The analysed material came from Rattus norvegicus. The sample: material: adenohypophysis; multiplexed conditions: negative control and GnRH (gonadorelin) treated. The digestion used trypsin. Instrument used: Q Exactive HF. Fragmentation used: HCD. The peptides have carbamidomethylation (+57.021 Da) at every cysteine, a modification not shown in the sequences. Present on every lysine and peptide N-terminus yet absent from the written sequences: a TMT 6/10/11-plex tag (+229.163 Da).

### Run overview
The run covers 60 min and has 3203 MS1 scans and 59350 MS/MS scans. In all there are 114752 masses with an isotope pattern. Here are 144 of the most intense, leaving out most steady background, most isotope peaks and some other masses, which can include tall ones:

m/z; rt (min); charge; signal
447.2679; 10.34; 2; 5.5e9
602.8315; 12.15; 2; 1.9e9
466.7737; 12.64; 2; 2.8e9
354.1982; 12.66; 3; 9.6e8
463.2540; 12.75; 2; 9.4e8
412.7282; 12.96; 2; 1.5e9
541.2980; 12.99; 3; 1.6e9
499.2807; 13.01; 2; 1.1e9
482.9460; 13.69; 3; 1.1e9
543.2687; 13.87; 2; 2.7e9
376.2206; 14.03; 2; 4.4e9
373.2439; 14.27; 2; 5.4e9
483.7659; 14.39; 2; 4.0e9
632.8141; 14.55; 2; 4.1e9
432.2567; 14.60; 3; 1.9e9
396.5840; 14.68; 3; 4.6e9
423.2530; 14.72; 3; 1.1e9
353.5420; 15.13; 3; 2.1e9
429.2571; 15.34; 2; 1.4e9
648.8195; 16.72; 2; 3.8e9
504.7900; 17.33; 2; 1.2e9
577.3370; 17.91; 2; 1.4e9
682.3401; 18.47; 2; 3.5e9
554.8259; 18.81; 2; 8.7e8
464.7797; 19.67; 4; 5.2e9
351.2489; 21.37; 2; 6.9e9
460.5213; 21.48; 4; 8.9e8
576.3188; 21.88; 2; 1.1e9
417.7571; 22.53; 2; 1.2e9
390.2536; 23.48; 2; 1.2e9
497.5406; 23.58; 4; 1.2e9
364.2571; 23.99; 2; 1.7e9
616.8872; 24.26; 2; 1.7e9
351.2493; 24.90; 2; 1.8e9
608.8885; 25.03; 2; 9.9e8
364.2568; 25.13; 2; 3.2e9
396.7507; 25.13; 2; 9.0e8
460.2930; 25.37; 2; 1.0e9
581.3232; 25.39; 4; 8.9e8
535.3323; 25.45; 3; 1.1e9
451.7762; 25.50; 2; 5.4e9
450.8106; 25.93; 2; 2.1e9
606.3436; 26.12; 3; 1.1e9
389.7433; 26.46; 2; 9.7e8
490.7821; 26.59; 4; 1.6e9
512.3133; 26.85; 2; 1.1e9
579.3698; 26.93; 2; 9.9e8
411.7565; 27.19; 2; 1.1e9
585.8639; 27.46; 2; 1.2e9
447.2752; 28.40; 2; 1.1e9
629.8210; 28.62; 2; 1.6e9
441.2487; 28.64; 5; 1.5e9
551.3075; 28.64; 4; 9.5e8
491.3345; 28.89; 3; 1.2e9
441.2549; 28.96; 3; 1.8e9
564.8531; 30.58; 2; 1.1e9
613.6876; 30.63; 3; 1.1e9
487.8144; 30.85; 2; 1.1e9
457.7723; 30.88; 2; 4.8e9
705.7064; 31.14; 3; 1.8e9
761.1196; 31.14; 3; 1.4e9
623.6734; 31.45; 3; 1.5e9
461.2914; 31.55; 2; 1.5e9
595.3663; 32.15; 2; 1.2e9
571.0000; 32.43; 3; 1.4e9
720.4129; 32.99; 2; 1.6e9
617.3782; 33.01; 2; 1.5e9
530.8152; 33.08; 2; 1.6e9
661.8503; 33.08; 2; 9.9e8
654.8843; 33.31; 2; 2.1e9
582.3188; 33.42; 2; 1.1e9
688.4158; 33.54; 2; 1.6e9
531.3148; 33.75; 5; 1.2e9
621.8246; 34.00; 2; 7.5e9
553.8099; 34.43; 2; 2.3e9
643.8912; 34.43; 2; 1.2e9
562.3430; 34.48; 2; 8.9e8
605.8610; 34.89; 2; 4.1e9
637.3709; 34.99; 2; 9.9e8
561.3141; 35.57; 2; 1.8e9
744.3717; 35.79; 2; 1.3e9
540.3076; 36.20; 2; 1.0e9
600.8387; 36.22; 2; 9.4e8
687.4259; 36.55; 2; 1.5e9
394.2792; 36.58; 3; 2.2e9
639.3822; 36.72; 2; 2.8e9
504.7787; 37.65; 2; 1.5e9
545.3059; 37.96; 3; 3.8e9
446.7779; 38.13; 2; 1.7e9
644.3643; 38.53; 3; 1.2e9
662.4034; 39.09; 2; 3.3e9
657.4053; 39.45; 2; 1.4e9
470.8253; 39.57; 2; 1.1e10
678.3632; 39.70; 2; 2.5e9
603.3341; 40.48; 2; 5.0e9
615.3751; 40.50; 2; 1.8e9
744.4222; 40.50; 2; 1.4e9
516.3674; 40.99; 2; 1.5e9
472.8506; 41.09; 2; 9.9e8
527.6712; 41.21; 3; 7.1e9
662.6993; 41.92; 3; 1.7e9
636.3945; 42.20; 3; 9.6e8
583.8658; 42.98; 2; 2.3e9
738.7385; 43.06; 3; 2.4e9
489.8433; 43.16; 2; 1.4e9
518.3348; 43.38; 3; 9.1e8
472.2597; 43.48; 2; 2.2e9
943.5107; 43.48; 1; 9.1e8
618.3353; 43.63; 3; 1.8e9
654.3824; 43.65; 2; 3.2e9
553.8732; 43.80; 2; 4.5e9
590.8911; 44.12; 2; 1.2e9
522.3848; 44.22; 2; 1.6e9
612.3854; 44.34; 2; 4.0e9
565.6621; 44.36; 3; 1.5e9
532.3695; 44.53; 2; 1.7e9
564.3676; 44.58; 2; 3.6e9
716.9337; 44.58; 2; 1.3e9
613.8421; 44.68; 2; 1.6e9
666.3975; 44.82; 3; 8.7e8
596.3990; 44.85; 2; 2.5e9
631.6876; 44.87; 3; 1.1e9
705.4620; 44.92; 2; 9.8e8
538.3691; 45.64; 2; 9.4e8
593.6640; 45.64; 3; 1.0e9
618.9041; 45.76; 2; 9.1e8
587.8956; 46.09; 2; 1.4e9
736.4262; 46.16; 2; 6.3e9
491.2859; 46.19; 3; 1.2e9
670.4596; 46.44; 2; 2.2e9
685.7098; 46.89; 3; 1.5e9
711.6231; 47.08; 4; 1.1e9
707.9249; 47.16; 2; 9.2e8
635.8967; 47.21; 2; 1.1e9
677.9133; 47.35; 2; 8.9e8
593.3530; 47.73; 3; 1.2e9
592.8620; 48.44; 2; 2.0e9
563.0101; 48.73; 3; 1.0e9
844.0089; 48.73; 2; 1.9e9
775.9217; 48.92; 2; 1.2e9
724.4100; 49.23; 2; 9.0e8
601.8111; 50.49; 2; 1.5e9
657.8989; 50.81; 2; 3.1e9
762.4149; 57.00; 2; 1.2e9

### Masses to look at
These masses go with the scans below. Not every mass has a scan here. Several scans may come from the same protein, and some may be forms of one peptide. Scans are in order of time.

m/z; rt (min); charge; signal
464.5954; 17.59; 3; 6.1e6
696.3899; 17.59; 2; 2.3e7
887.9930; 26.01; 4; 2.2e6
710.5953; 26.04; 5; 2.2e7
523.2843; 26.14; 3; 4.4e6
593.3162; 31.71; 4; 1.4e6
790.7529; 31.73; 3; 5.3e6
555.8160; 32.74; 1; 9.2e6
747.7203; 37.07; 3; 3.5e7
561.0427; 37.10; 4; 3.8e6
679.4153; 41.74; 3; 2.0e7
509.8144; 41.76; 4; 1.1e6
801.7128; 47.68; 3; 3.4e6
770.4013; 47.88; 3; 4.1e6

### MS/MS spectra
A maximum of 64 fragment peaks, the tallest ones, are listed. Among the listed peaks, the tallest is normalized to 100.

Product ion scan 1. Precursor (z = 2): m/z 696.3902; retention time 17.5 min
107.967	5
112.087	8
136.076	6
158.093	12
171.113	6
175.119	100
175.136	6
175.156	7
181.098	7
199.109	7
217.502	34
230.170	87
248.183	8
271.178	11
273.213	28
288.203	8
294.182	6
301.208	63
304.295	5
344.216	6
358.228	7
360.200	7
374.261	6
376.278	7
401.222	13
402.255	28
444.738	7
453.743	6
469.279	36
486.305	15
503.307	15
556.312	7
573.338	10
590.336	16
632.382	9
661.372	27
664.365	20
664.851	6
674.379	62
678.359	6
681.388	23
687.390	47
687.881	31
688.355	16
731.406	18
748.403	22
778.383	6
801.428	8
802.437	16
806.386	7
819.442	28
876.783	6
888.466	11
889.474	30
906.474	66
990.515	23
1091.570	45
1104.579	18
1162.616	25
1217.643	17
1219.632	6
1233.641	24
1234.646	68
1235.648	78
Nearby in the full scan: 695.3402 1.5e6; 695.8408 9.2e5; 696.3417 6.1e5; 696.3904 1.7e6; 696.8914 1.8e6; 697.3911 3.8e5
Labelled peaks: 175.12 -> y1, 288.20 -> y2, 486.31 -> y4, 573.34 -> y5, 731.41 -> y7, 802.44 -> y8, 889.47 -> y9, 990.52 -> y10, 1091.57 -> y11, 301.21 -> b1, 402.26 -> b2, 503.31 -> b3, 590.34 -> b4, 661.37 -> b5, 748.40 -> b6, 819.44 -> b7, 906.47 -> b8, 1104.58 -> b10, 158.09 -> y1-NH3, 271.18 -> y2-NH3, 469.28 -> y4-NH3, 556.31 -> y5-NH3, 801.43 -> b7-H2O, 888.47 -> b8-H2O, 273.21 -> a1, 374.26 -> a2, 687.39 -> prec-H2O++, 687.88 -> prec-NH3++, 171.11 -> internal-PT-CO, 181.10 -> internal-PT-H2O, 199.11 -> internal-PT, 112.09 -> Imm-R-NH3, 230.17 -> intact tag
Match: ATTSASASPTLR
Conf.: 99%
Protein: Auxilin (Dnajc6, A0A8I6AMT9)

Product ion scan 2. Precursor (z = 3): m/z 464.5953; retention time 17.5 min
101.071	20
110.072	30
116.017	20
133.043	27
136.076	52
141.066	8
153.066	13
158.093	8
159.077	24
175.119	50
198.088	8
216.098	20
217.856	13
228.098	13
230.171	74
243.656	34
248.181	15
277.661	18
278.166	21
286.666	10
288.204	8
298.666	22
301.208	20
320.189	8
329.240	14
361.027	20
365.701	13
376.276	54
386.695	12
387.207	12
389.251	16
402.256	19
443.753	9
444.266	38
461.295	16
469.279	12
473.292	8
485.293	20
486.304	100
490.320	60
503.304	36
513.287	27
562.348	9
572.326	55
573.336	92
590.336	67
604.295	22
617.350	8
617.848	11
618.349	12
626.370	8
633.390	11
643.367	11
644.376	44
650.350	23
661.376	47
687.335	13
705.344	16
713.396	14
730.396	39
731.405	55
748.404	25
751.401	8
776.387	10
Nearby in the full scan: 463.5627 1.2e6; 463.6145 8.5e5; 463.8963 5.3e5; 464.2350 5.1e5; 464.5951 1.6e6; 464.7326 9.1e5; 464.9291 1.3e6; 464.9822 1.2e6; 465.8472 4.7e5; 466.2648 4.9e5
The same neutral mass as scan 1, at another charge and at about the same time. Recurring here: that scan's b4, b5, b6, y1, y2, y4, y5 and y7.
Labelled peaks: 175.12 -> y1, 288.20 -> y2, 389.25 -> y3, 486.30 -> y4, 243.66 -> y4++, 573.34 -> y5, 644.38 -> y6, 731.41 -> y7, 301.21 -> b1, 402.26 -> b2, 503.30 -> b3, 590.34 -> b4, 661.38 -> b5, 748.40 -> b6, 158.09 -> y1-NH3, 469.28 -> y4-NH3, 278.17 -> y5-H2O++, 713.40 -> y7-H2O, 485.29 -> b3-H2O, 572.33 -> b4-H2O, 643.37 -> b5-H2O, 730.40 -> b6-H2O, 141.07 -> internal-SA-H2O, 159.08 -> internal-SA, 230.17 -> intact tag
Match: ATTSASASPTLR
Conf.: 99%
Protein: Auxilin (Dnajc6, A0A8I6AMT9)
Looks chimeric with: VDCTANTNTCNK [z=4] - 376.28 -> y1, 444.27 -> b2, 490.32 -> y2, 604.30 -> b3, 650.35 -> y3, 705.34 -> b4, 751.40 -> y4, 776.39 -> b5

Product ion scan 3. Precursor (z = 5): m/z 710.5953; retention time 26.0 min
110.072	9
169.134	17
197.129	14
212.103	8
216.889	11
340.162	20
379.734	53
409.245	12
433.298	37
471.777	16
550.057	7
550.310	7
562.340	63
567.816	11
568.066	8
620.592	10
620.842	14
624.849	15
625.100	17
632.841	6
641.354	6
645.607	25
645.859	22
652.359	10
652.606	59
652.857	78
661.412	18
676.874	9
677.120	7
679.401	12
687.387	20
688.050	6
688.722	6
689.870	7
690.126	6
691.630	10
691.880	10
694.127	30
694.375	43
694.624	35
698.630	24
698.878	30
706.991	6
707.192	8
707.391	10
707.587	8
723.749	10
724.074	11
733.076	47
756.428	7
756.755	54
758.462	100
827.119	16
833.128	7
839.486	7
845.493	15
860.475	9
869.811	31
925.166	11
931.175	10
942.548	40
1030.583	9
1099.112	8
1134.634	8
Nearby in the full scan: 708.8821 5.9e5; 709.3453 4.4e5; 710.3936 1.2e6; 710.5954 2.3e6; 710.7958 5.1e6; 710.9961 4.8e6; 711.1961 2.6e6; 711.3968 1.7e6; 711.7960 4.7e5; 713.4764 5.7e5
Labelled peaks: 433.30 -> y2, 562.34 -> y3, 661.41 -> y4, 758.46 -> y5, 379.73 -> y5++, 845.49 -> y6, 942.55 -> y7, 471.78 -> y7++, 641.35 -> y10++, 676.87 -> y11++, 409.25 -> b3++, 839.49 -> b9++, 1030.58 -> b13++, 687.39 -> b13+++, 1099.11 -> b14++, 733.08 -> b14+++, 1134.63 -> b15++, 756.76 -> b15+++, 827.12 -> b17+++, 869.81 -> b18+++, 931.18 -> b20+++, 632.84 -> y10-NH3++, 706.99 -> prec-H2O^5, 707.19 -> prec-NH3^5, 169.13 -> internal-PV-CO, 197.13 -> internal-PV, 212.10 -> internal-PN, 340.16 -> internal-PNQ, 110.07 -> Imm-H, 707.39 -> prec-NH3^5 iso1, 707.59 -> prec-NH3^5 iso2
Match: DKDSEVSTKPEGVHAPNQPSPVEGK
Conf.: 99%
Protein: Reticulon (Rtn1, M0R608)

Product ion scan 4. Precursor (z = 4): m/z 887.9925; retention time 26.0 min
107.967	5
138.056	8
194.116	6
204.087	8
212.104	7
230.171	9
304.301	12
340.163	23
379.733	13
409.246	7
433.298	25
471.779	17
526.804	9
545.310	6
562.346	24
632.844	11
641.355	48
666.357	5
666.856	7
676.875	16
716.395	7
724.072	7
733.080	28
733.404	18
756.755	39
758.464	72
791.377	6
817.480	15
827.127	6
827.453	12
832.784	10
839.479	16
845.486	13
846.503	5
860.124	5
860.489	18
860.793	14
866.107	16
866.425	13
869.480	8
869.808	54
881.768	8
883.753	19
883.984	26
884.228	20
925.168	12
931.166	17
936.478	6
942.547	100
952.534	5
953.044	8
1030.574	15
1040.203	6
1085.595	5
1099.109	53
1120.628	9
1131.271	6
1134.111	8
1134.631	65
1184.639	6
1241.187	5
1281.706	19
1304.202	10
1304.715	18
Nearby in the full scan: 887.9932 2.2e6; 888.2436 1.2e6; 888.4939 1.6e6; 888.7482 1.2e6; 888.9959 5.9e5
Same neutral mass as scan 3, in a different charge state and at about the same time. Recurring here: scan 3's y3, y5, y5++, y6, y7, y7++, y10++ and y11++.
Labelled peaks: 433.30 -> y2, 562.35 -> y3, 758.46 -> y5, 379.73 -> y5++, 845.49 -> y6, 942.55 -> y7, 471.78 -> y7++, 1184.64 -> y9, 1281.71 -> y10, 641.36 -> y10++, 676.88 -> y11++, 817.48 -> b3, 409.25 -> b3++, 839.48 -> b9++, 952.53 -> b11++, 1030.57 -> b13++, 1099.11 -> b14++, 733.08 -> b14+++, 1134.63 -> b15++, 756.76 -> b15+++, 827.13 -> b17+++, 1304.20 -> b18++, 869.81 -> b18+++, 931.17 -> b20+++, 545.31 -> y3-NH3, 526.80 -> y8-H2O++, 632.84 -> y10-NH3++, 212.10 -> internal-PN, 340.16 -> internal-PNQ, 230.17 -> intact tag, 1304.72 -> b18++ iso1
Match: DKDSEVSTKPEGVHAPNQPSPVEGK
Conf.: 99%
Protein: Reticulon (Rtn1, M0R608)

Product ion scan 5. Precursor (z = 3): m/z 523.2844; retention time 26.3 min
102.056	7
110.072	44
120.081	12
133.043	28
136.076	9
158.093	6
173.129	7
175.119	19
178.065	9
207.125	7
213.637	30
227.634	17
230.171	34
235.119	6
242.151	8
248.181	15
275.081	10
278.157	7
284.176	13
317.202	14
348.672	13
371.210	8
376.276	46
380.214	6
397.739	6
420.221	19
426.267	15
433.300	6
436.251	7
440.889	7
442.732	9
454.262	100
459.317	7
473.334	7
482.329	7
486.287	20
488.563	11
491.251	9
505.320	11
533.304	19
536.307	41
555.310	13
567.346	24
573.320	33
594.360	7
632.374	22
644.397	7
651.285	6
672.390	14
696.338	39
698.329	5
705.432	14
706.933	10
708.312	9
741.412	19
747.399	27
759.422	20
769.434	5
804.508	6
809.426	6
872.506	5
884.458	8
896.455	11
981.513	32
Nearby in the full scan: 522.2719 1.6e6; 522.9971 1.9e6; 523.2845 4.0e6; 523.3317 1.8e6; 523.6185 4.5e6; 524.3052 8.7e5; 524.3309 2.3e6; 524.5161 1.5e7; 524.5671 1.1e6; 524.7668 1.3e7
Labelled peaks: 376.28 -> y1, 536.31 -> y2, 696.34 -> y3, 348.67 -> y3++, 809.43 -> y4, 896.46 -> y5, 486.29 -> b3, 573.32 -> b4, 672.39 -> b5, 759.42 -> b6, 872.51 -> b7, 555.31 -> b4-H2O, 741.41 -> b6-H2O, 644.40 -> a5, 133.04 -> Imm-C(cam), 230.17 -> intact tag
Match: AGQSVSLCCK
Conf.: 99%
Protein: Cartilage intermediate layer protein (Cilp, A0ABK0LIQ2)

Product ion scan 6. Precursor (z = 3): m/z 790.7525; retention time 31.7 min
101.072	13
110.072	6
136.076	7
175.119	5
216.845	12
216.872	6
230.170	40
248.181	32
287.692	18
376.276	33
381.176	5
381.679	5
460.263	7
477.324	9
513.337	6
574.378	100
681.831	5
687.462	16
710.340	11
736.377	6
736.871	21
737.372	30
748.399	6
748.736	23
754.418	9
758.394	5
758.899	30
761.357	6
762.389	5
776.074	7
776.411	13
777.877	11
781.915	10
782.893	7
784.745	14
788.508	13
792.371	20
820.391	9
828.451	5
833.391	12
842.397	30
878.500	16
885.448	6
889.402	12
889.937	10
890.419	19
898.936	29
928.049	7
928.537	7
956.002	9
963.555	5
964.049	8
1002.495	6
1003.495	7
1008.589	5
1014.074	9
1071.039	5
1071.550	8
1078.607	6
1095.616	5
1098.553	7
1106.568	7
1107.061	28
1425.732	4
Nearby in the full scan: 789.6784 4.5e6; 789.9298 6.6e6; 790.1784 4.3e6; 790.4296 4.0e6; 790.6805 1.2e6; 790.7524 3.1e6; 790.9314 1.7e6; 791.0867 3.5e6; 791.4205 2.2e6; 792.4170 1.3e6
Labelled peaks: 376.28 -> y1, 477.32 -> y2, 574.38 -> y3, 287.69 -> y3++, 687.46 -> y4, 788.51 -> y5, 1008.59 -> y7, 1095.62 -> y8, 956.00 -> y14++, 460.26 -> b2, 681.83 -> b9++, 710.34 -> b10++, 842.40 -> b12++, 898.94 -> b13++, 1078.61 -> y8-NH3, 1098.55 -> b7-NH3, 833.39 -> b12-H2O++, 889.94 -> b13-H2O++, 890.42 -> b13-NH3++, 784.75 -> prec-H2O+++, 101.07 -> Imm-Q, 136.08 -> Imm-Y, 230.17 -> intact tag
Match: TEEREIQCSGYTLPTK
Conf.: 99%
Protein: Cartilage intermediate layer protein (Cilp, A0ABK0LIQ2)

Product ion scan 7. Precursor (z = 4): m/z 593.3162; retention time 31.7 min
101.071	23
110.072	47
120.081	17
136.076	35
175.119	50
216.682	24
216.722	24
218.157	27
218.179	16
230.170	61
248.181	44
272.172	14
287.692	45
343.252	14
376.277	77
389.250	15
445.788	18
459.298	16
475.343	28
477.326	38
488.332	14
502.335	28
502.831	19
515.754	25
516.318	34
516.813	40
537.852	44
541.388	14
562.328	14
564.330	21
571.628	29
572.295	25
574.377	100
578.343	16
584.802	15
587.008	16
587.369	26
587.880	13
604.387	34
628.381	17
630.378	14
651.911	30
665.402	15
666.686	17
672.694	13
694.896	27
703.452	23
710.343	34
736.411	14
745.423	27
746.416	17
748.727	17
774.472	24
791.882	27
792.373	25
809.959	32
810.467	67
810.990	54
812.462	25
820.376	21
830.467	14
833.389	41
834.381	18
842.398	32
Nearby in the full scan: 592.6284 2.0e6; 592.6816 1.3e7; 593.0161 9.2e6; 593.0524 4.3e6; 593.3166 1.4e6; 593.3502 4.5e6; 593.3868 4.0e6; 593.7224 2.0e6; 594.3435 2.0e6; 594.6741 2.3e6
The same neutral mass as scan 6, in a different charge state and at about the same time. Recurring here: that scan's b10++, b12++, y1, y2, y3 and y3++.
Labelled peaks: 376.28 -> y1, 477.33 -> y2, 574.38 -> y3, 287.69 -> y3++, 710.34 -> b10++, 842.40 -> b12++, 833.39 -> b12-H2O++, 101.07 -> Imm-Q, 136.08 -> Imm-Y, 230.17 -> intact tag
Match: TEEREIQCSGYTLPTK
Conf.: 90%
Protein: Cartilage intermediate layer protein (Cilp, A0ABK0LIQ2)

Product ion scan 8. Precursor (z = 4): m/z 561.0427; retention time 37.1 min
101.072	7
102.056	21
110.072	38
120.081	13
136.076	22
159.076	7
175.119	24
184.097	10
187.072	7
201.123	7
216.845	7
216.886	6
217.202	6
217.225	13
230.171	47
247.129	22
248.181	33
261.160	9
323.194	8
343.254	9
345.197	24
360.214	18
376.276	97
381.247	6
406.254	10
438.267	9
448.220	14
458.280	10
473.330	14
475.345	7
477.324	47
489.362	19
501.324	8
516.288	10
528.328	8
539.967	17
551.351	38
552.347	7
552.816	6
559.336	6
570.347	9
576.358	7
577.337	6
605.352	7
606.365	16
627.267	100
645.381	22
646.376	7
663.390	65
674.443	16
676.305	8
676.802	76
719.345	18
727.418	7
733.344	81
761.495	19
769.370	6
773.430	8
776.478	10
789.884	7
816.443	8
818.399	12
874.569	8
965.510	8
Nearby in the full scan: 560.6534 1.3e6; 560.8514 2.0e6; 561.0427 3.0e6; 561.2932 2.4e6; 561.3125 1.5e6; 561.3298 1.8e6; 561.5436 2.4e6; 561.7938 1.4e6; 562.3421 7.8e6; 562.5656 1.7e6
Labelled peaks: 376.28 -> y1, 477.32 -> y2, 606.37 -> y3, 663.39 -> y4, 776.48 -> y5, 345.20 -> b1, 627.27 -> b8++, 676.80 -> b9++, 733.34 -> b10++, 789.88 -> b11++, 818.40 -> b12++, 645.38 -> y4-H2O, 323.19 -> y4-H2O++, 159.08 -> internal-GE-CO, 187.07 -> internal-GE, 102.06 -> Imm-E, 136.08 -> Imm-Y, 230.17 -> intact tag
Match: N(+0.98)GCRPYCDVLIGETK
Conf.: 99%
Protein: Auxilin (Dnajc6, A0A8I6AMT9)

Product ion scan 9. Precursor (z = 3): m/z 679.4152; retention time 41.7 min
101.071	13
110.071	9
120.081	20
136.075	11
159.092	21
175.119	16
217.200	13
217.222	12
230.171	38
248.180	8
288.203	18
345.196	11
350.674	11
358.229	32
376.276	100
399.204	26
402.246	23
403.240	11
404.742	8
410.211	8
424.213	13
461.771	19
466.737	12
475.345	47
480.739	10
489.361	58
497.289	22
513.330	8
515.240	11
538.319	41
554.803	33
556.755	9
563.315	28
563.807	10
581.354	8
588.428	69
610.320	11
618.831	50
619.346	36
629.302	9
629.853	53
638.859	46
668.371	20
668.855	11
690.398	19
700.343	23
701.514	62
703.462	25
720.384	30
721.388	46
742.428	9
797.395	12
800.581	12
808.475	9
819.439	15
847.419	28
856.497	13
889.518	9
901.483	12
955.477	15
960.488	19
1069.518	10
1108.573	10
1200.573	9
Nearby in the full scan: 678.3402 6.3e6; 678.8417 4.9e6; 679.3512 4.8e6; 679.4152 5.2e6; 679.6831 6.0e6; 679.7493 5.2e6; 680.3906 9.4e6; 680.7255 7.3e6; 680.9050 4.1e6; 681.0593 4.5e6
Labelled peaks: 376.28 -> y1, 489.36 -> y2, 588.43 -> y3, 701.51 -> y4, 800.58 -> y5, 581.35 -> b3, 404.74 -> b5++, 461.77 -> b6++, 497.29 -> b7++, 554.80 -> b8++, 618.83 -> b9++, 668.37 -> b10++, 513.33 -> y7-H2O++, 610.32 -> b9-NH3++, 101.07 -> Imm-Q, 110.07 -> Imm-H, 230.17 -> intact tag
Match: LHTVQNADQVLVLK
Conf.: 99%
Protein: Antigen peptide transporter 2 (Tap2, P36372)

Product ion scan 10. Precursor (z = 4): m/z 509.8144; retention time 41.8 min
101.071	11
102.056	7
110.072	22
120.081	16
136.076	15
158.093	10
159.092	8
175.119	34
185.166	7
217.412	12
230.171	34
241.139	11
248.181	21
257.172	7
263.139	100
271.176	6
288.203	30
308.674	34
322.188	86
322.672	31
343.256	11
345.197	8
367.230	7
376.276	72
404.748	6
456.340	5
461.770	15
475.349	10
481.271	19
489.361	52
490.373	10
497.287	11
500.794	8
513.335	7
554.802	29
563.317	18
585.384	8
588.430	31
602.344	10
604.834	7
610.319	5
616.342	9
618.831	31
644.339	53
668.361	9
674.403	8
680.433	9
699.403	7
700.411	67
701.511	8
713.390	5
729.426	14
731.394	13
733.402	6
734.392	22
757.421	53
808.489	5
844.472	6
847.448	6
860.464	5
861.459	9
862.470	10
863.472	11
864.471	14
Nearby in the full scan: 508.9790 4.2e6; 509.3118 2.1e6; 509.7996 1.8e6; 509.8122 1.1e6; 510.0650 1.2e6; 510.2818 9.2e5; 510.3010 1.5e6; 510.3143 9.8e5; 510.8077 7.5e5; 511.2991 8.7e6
The same neutral mass as scan 9, in a different charge state and at about the same time. Recurring here: that scan's b7++, b8++, b9++, b10++, y1, y2, y3 and y4.
Labelled peaks: 376.28 -> y1, 489.36 -> y2, 588.43 -> y3, 701.51 -> y4, 343.26 -> b1, 680.43 -> b4, 808.49 -> b5, 404.75 -> b5++, 461.77 -> b6++, 497.29 -> b7++, 554.80 -> b8++, 618.83 -> b9++, 668.36 -> b10++, 513.34 -> y7-H2O++, 610.32 -> b9-NH3++, 101.07 -> Imm-Q, 110.07 -> Imm-H, 230.17 -> intact tag
Match: LHTVQNADQVLVLK
Conf.: 99%
Protein: Antigen peptide transporter 2 (Tap2, P36372)

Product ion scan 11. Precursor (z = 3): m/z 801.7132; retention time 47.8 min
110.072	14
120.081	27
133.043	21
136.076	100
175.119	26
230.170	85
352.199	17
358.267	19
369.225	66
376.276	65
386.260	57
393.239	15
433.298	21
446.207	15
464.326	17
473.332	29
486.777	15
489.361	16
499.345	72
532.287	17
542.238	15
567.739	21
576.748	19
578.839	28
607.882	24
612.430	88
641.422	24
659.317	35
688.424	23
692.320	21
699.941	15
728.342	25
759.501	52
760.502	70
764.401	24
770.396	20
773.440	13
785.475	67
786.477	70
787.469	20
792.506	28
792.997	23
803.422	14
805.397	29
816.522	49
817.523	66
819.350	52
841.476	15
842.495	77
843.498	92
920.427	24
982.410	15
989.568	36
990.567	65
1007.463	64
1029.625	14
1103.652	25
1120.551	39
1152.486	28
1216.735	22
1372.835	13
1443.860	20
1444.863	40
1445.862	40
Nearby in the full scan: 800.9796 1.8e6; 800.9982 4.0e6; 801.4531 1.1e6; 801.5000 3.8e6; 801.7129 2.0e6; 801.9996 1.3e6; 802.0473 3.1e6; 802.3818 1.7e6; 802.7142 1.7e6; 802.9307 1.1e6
Labelled peaks: 175.12 -> y1, 369.23 -> y3, 532.29 -> y4, 692.32 -> y5, 805.40 -> y6, 920.43 -> y7, 1007.46 -> y8, 1120.55 -> y9, 659.32 -> b5, 819.35 -> b6, 982.41 -> b7, 352.20 -> y3-NH3, 1152.49 -> b9-H2O, 133.04 -> Imm-C(cam), 136.08 -> Imm-Y, 230.17 -> intact tag
Match: DGEGACYTSLISDICYPPR
Conf.: 99%
Protein: Reticulon (Rtn1, M0R608)
Looks chimeric with: GVLLFGPPGTGK [z=2] - 376.28 -> y1, 386.26 -> b2, 433.30 -> y2, 499.35 -> b3, 612.43 -> b4, 759.50 -> b5, 785.48 -> y6, 816.52 -> b6, 842.50 -> y7

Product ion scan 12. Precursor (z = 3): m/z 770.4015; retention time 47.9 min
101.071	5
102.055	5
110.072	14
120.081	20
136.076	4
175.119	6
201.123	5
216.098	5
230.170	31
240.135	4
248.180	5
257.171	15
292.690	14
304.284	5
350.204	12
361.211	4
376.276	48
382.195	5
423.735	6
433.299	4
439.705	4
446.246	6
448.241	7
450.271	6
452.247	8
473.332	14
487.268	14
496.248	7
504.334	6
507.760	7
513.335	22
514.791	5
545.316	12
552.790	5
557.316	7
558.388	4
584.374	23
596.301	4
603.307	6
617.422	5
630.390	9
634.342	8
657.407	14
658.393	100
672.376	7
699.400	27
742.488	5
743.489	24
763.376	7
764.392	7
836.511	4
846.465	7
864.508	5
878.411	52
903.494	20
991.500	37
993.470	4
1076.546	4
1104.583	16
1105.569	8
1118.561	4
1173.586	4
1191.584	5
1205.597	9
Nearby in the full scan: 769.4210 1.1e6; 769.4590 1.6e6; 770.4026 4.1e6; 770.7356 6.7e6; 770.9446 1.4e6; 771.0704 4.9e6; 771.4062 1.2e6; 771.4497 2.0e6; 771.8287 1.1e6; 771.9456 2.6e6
Labelled peaks: 376.28 -> y1, 513.34 -> y2, 257.17 -> y2++, 584.37 -> y3, 292.69 -> y3++, 699.40 -> y4, 350.20 -> y4++, 846.47 -> y5, 423.74 -> y5++, 903.49 -> y6, 452.25 -> y6++, 1118.56 -> y8, 1205.60 -> y9, 603.31 -> y9++, 487.27 -> b3, 634.34 -> b4, 763.38 -> b5, 878.41 -> b6, 991.50 -> b7, 1104.58 -> b8, 507.76 -> y7-NH3++, 1173.59 -> b9-H2O, 764.39 -> prec-H2O+++, 201.12 -> internal-LS, 216.10 -> internal-SQ, 101.07 -> Imm-Q, 102.06 -> Imm-E, 110.07 -> Imm-H, 120.08 -> Imm-F, 230.17 -> intact tag
Match: AADFEDLLSSQGFN(+0.98)AHK
Conf.: 99%
Protein: Auxilin (Dnajc6, A0A8I6AMT9)

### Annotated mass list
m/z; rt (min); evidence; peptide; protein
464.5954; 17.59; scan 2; ATTSASASPTLR; Dnajc6
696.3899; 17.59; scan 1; ATTSASASPTLR; Dnajc6
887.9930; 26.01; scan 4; DKDSEVSTKPEGVHAPNQPSPVEGK; Rtn1
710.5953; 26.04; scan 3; DKDSEVSTKPEGVHAPNQPSPVEGK; Rtn1
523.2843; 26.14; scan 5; AGQSVSLCCK; Cilp
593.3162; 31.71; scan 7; TEEREIQCSGYTLPTK; Cilp
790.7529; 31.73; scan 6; TEEREIQCSGYTLPTK; Cilp
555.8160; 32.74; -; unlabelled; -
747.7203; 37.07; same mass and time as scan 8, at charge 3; N(+0.98)GCRPYCDVLIGETK; Dnajc6
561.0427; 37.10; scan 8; N(+0.98)GCRPYCDVLIGETK; Dnajc6
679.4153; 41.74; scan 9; LHTVQNADQVLVLK; Tap2
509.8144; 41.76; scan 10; LHTVQNADQVLVLK; Tap2
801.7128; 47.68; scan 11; DGEGACYTSLISDICYPPR; Rtn1
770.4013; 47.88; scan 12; AADFEDLLSSQGFN(+0.98)AHK; Dnajc6

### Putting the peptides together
- Scans 1, 2, 8 and 12: 3 peptides of Auxilin (Dnajc6, A0A8I6AMT9). These scans cover residues 304-318, 618-629 and 834-850 of its 968 residues.
- Scans 3, 4 and 11: 2 peptides of Reticulon (Rtn1, M0R608). These scans cover residues 99-117 and 224-248 of its 779 residues.
- Scans 5, 6 and 7: 2 peptides of Cartilage intermediate layer protein (Cilp, A0ABK0LIQ2). These scans cover residues 322-331 and 460-475 of its 1184 residues.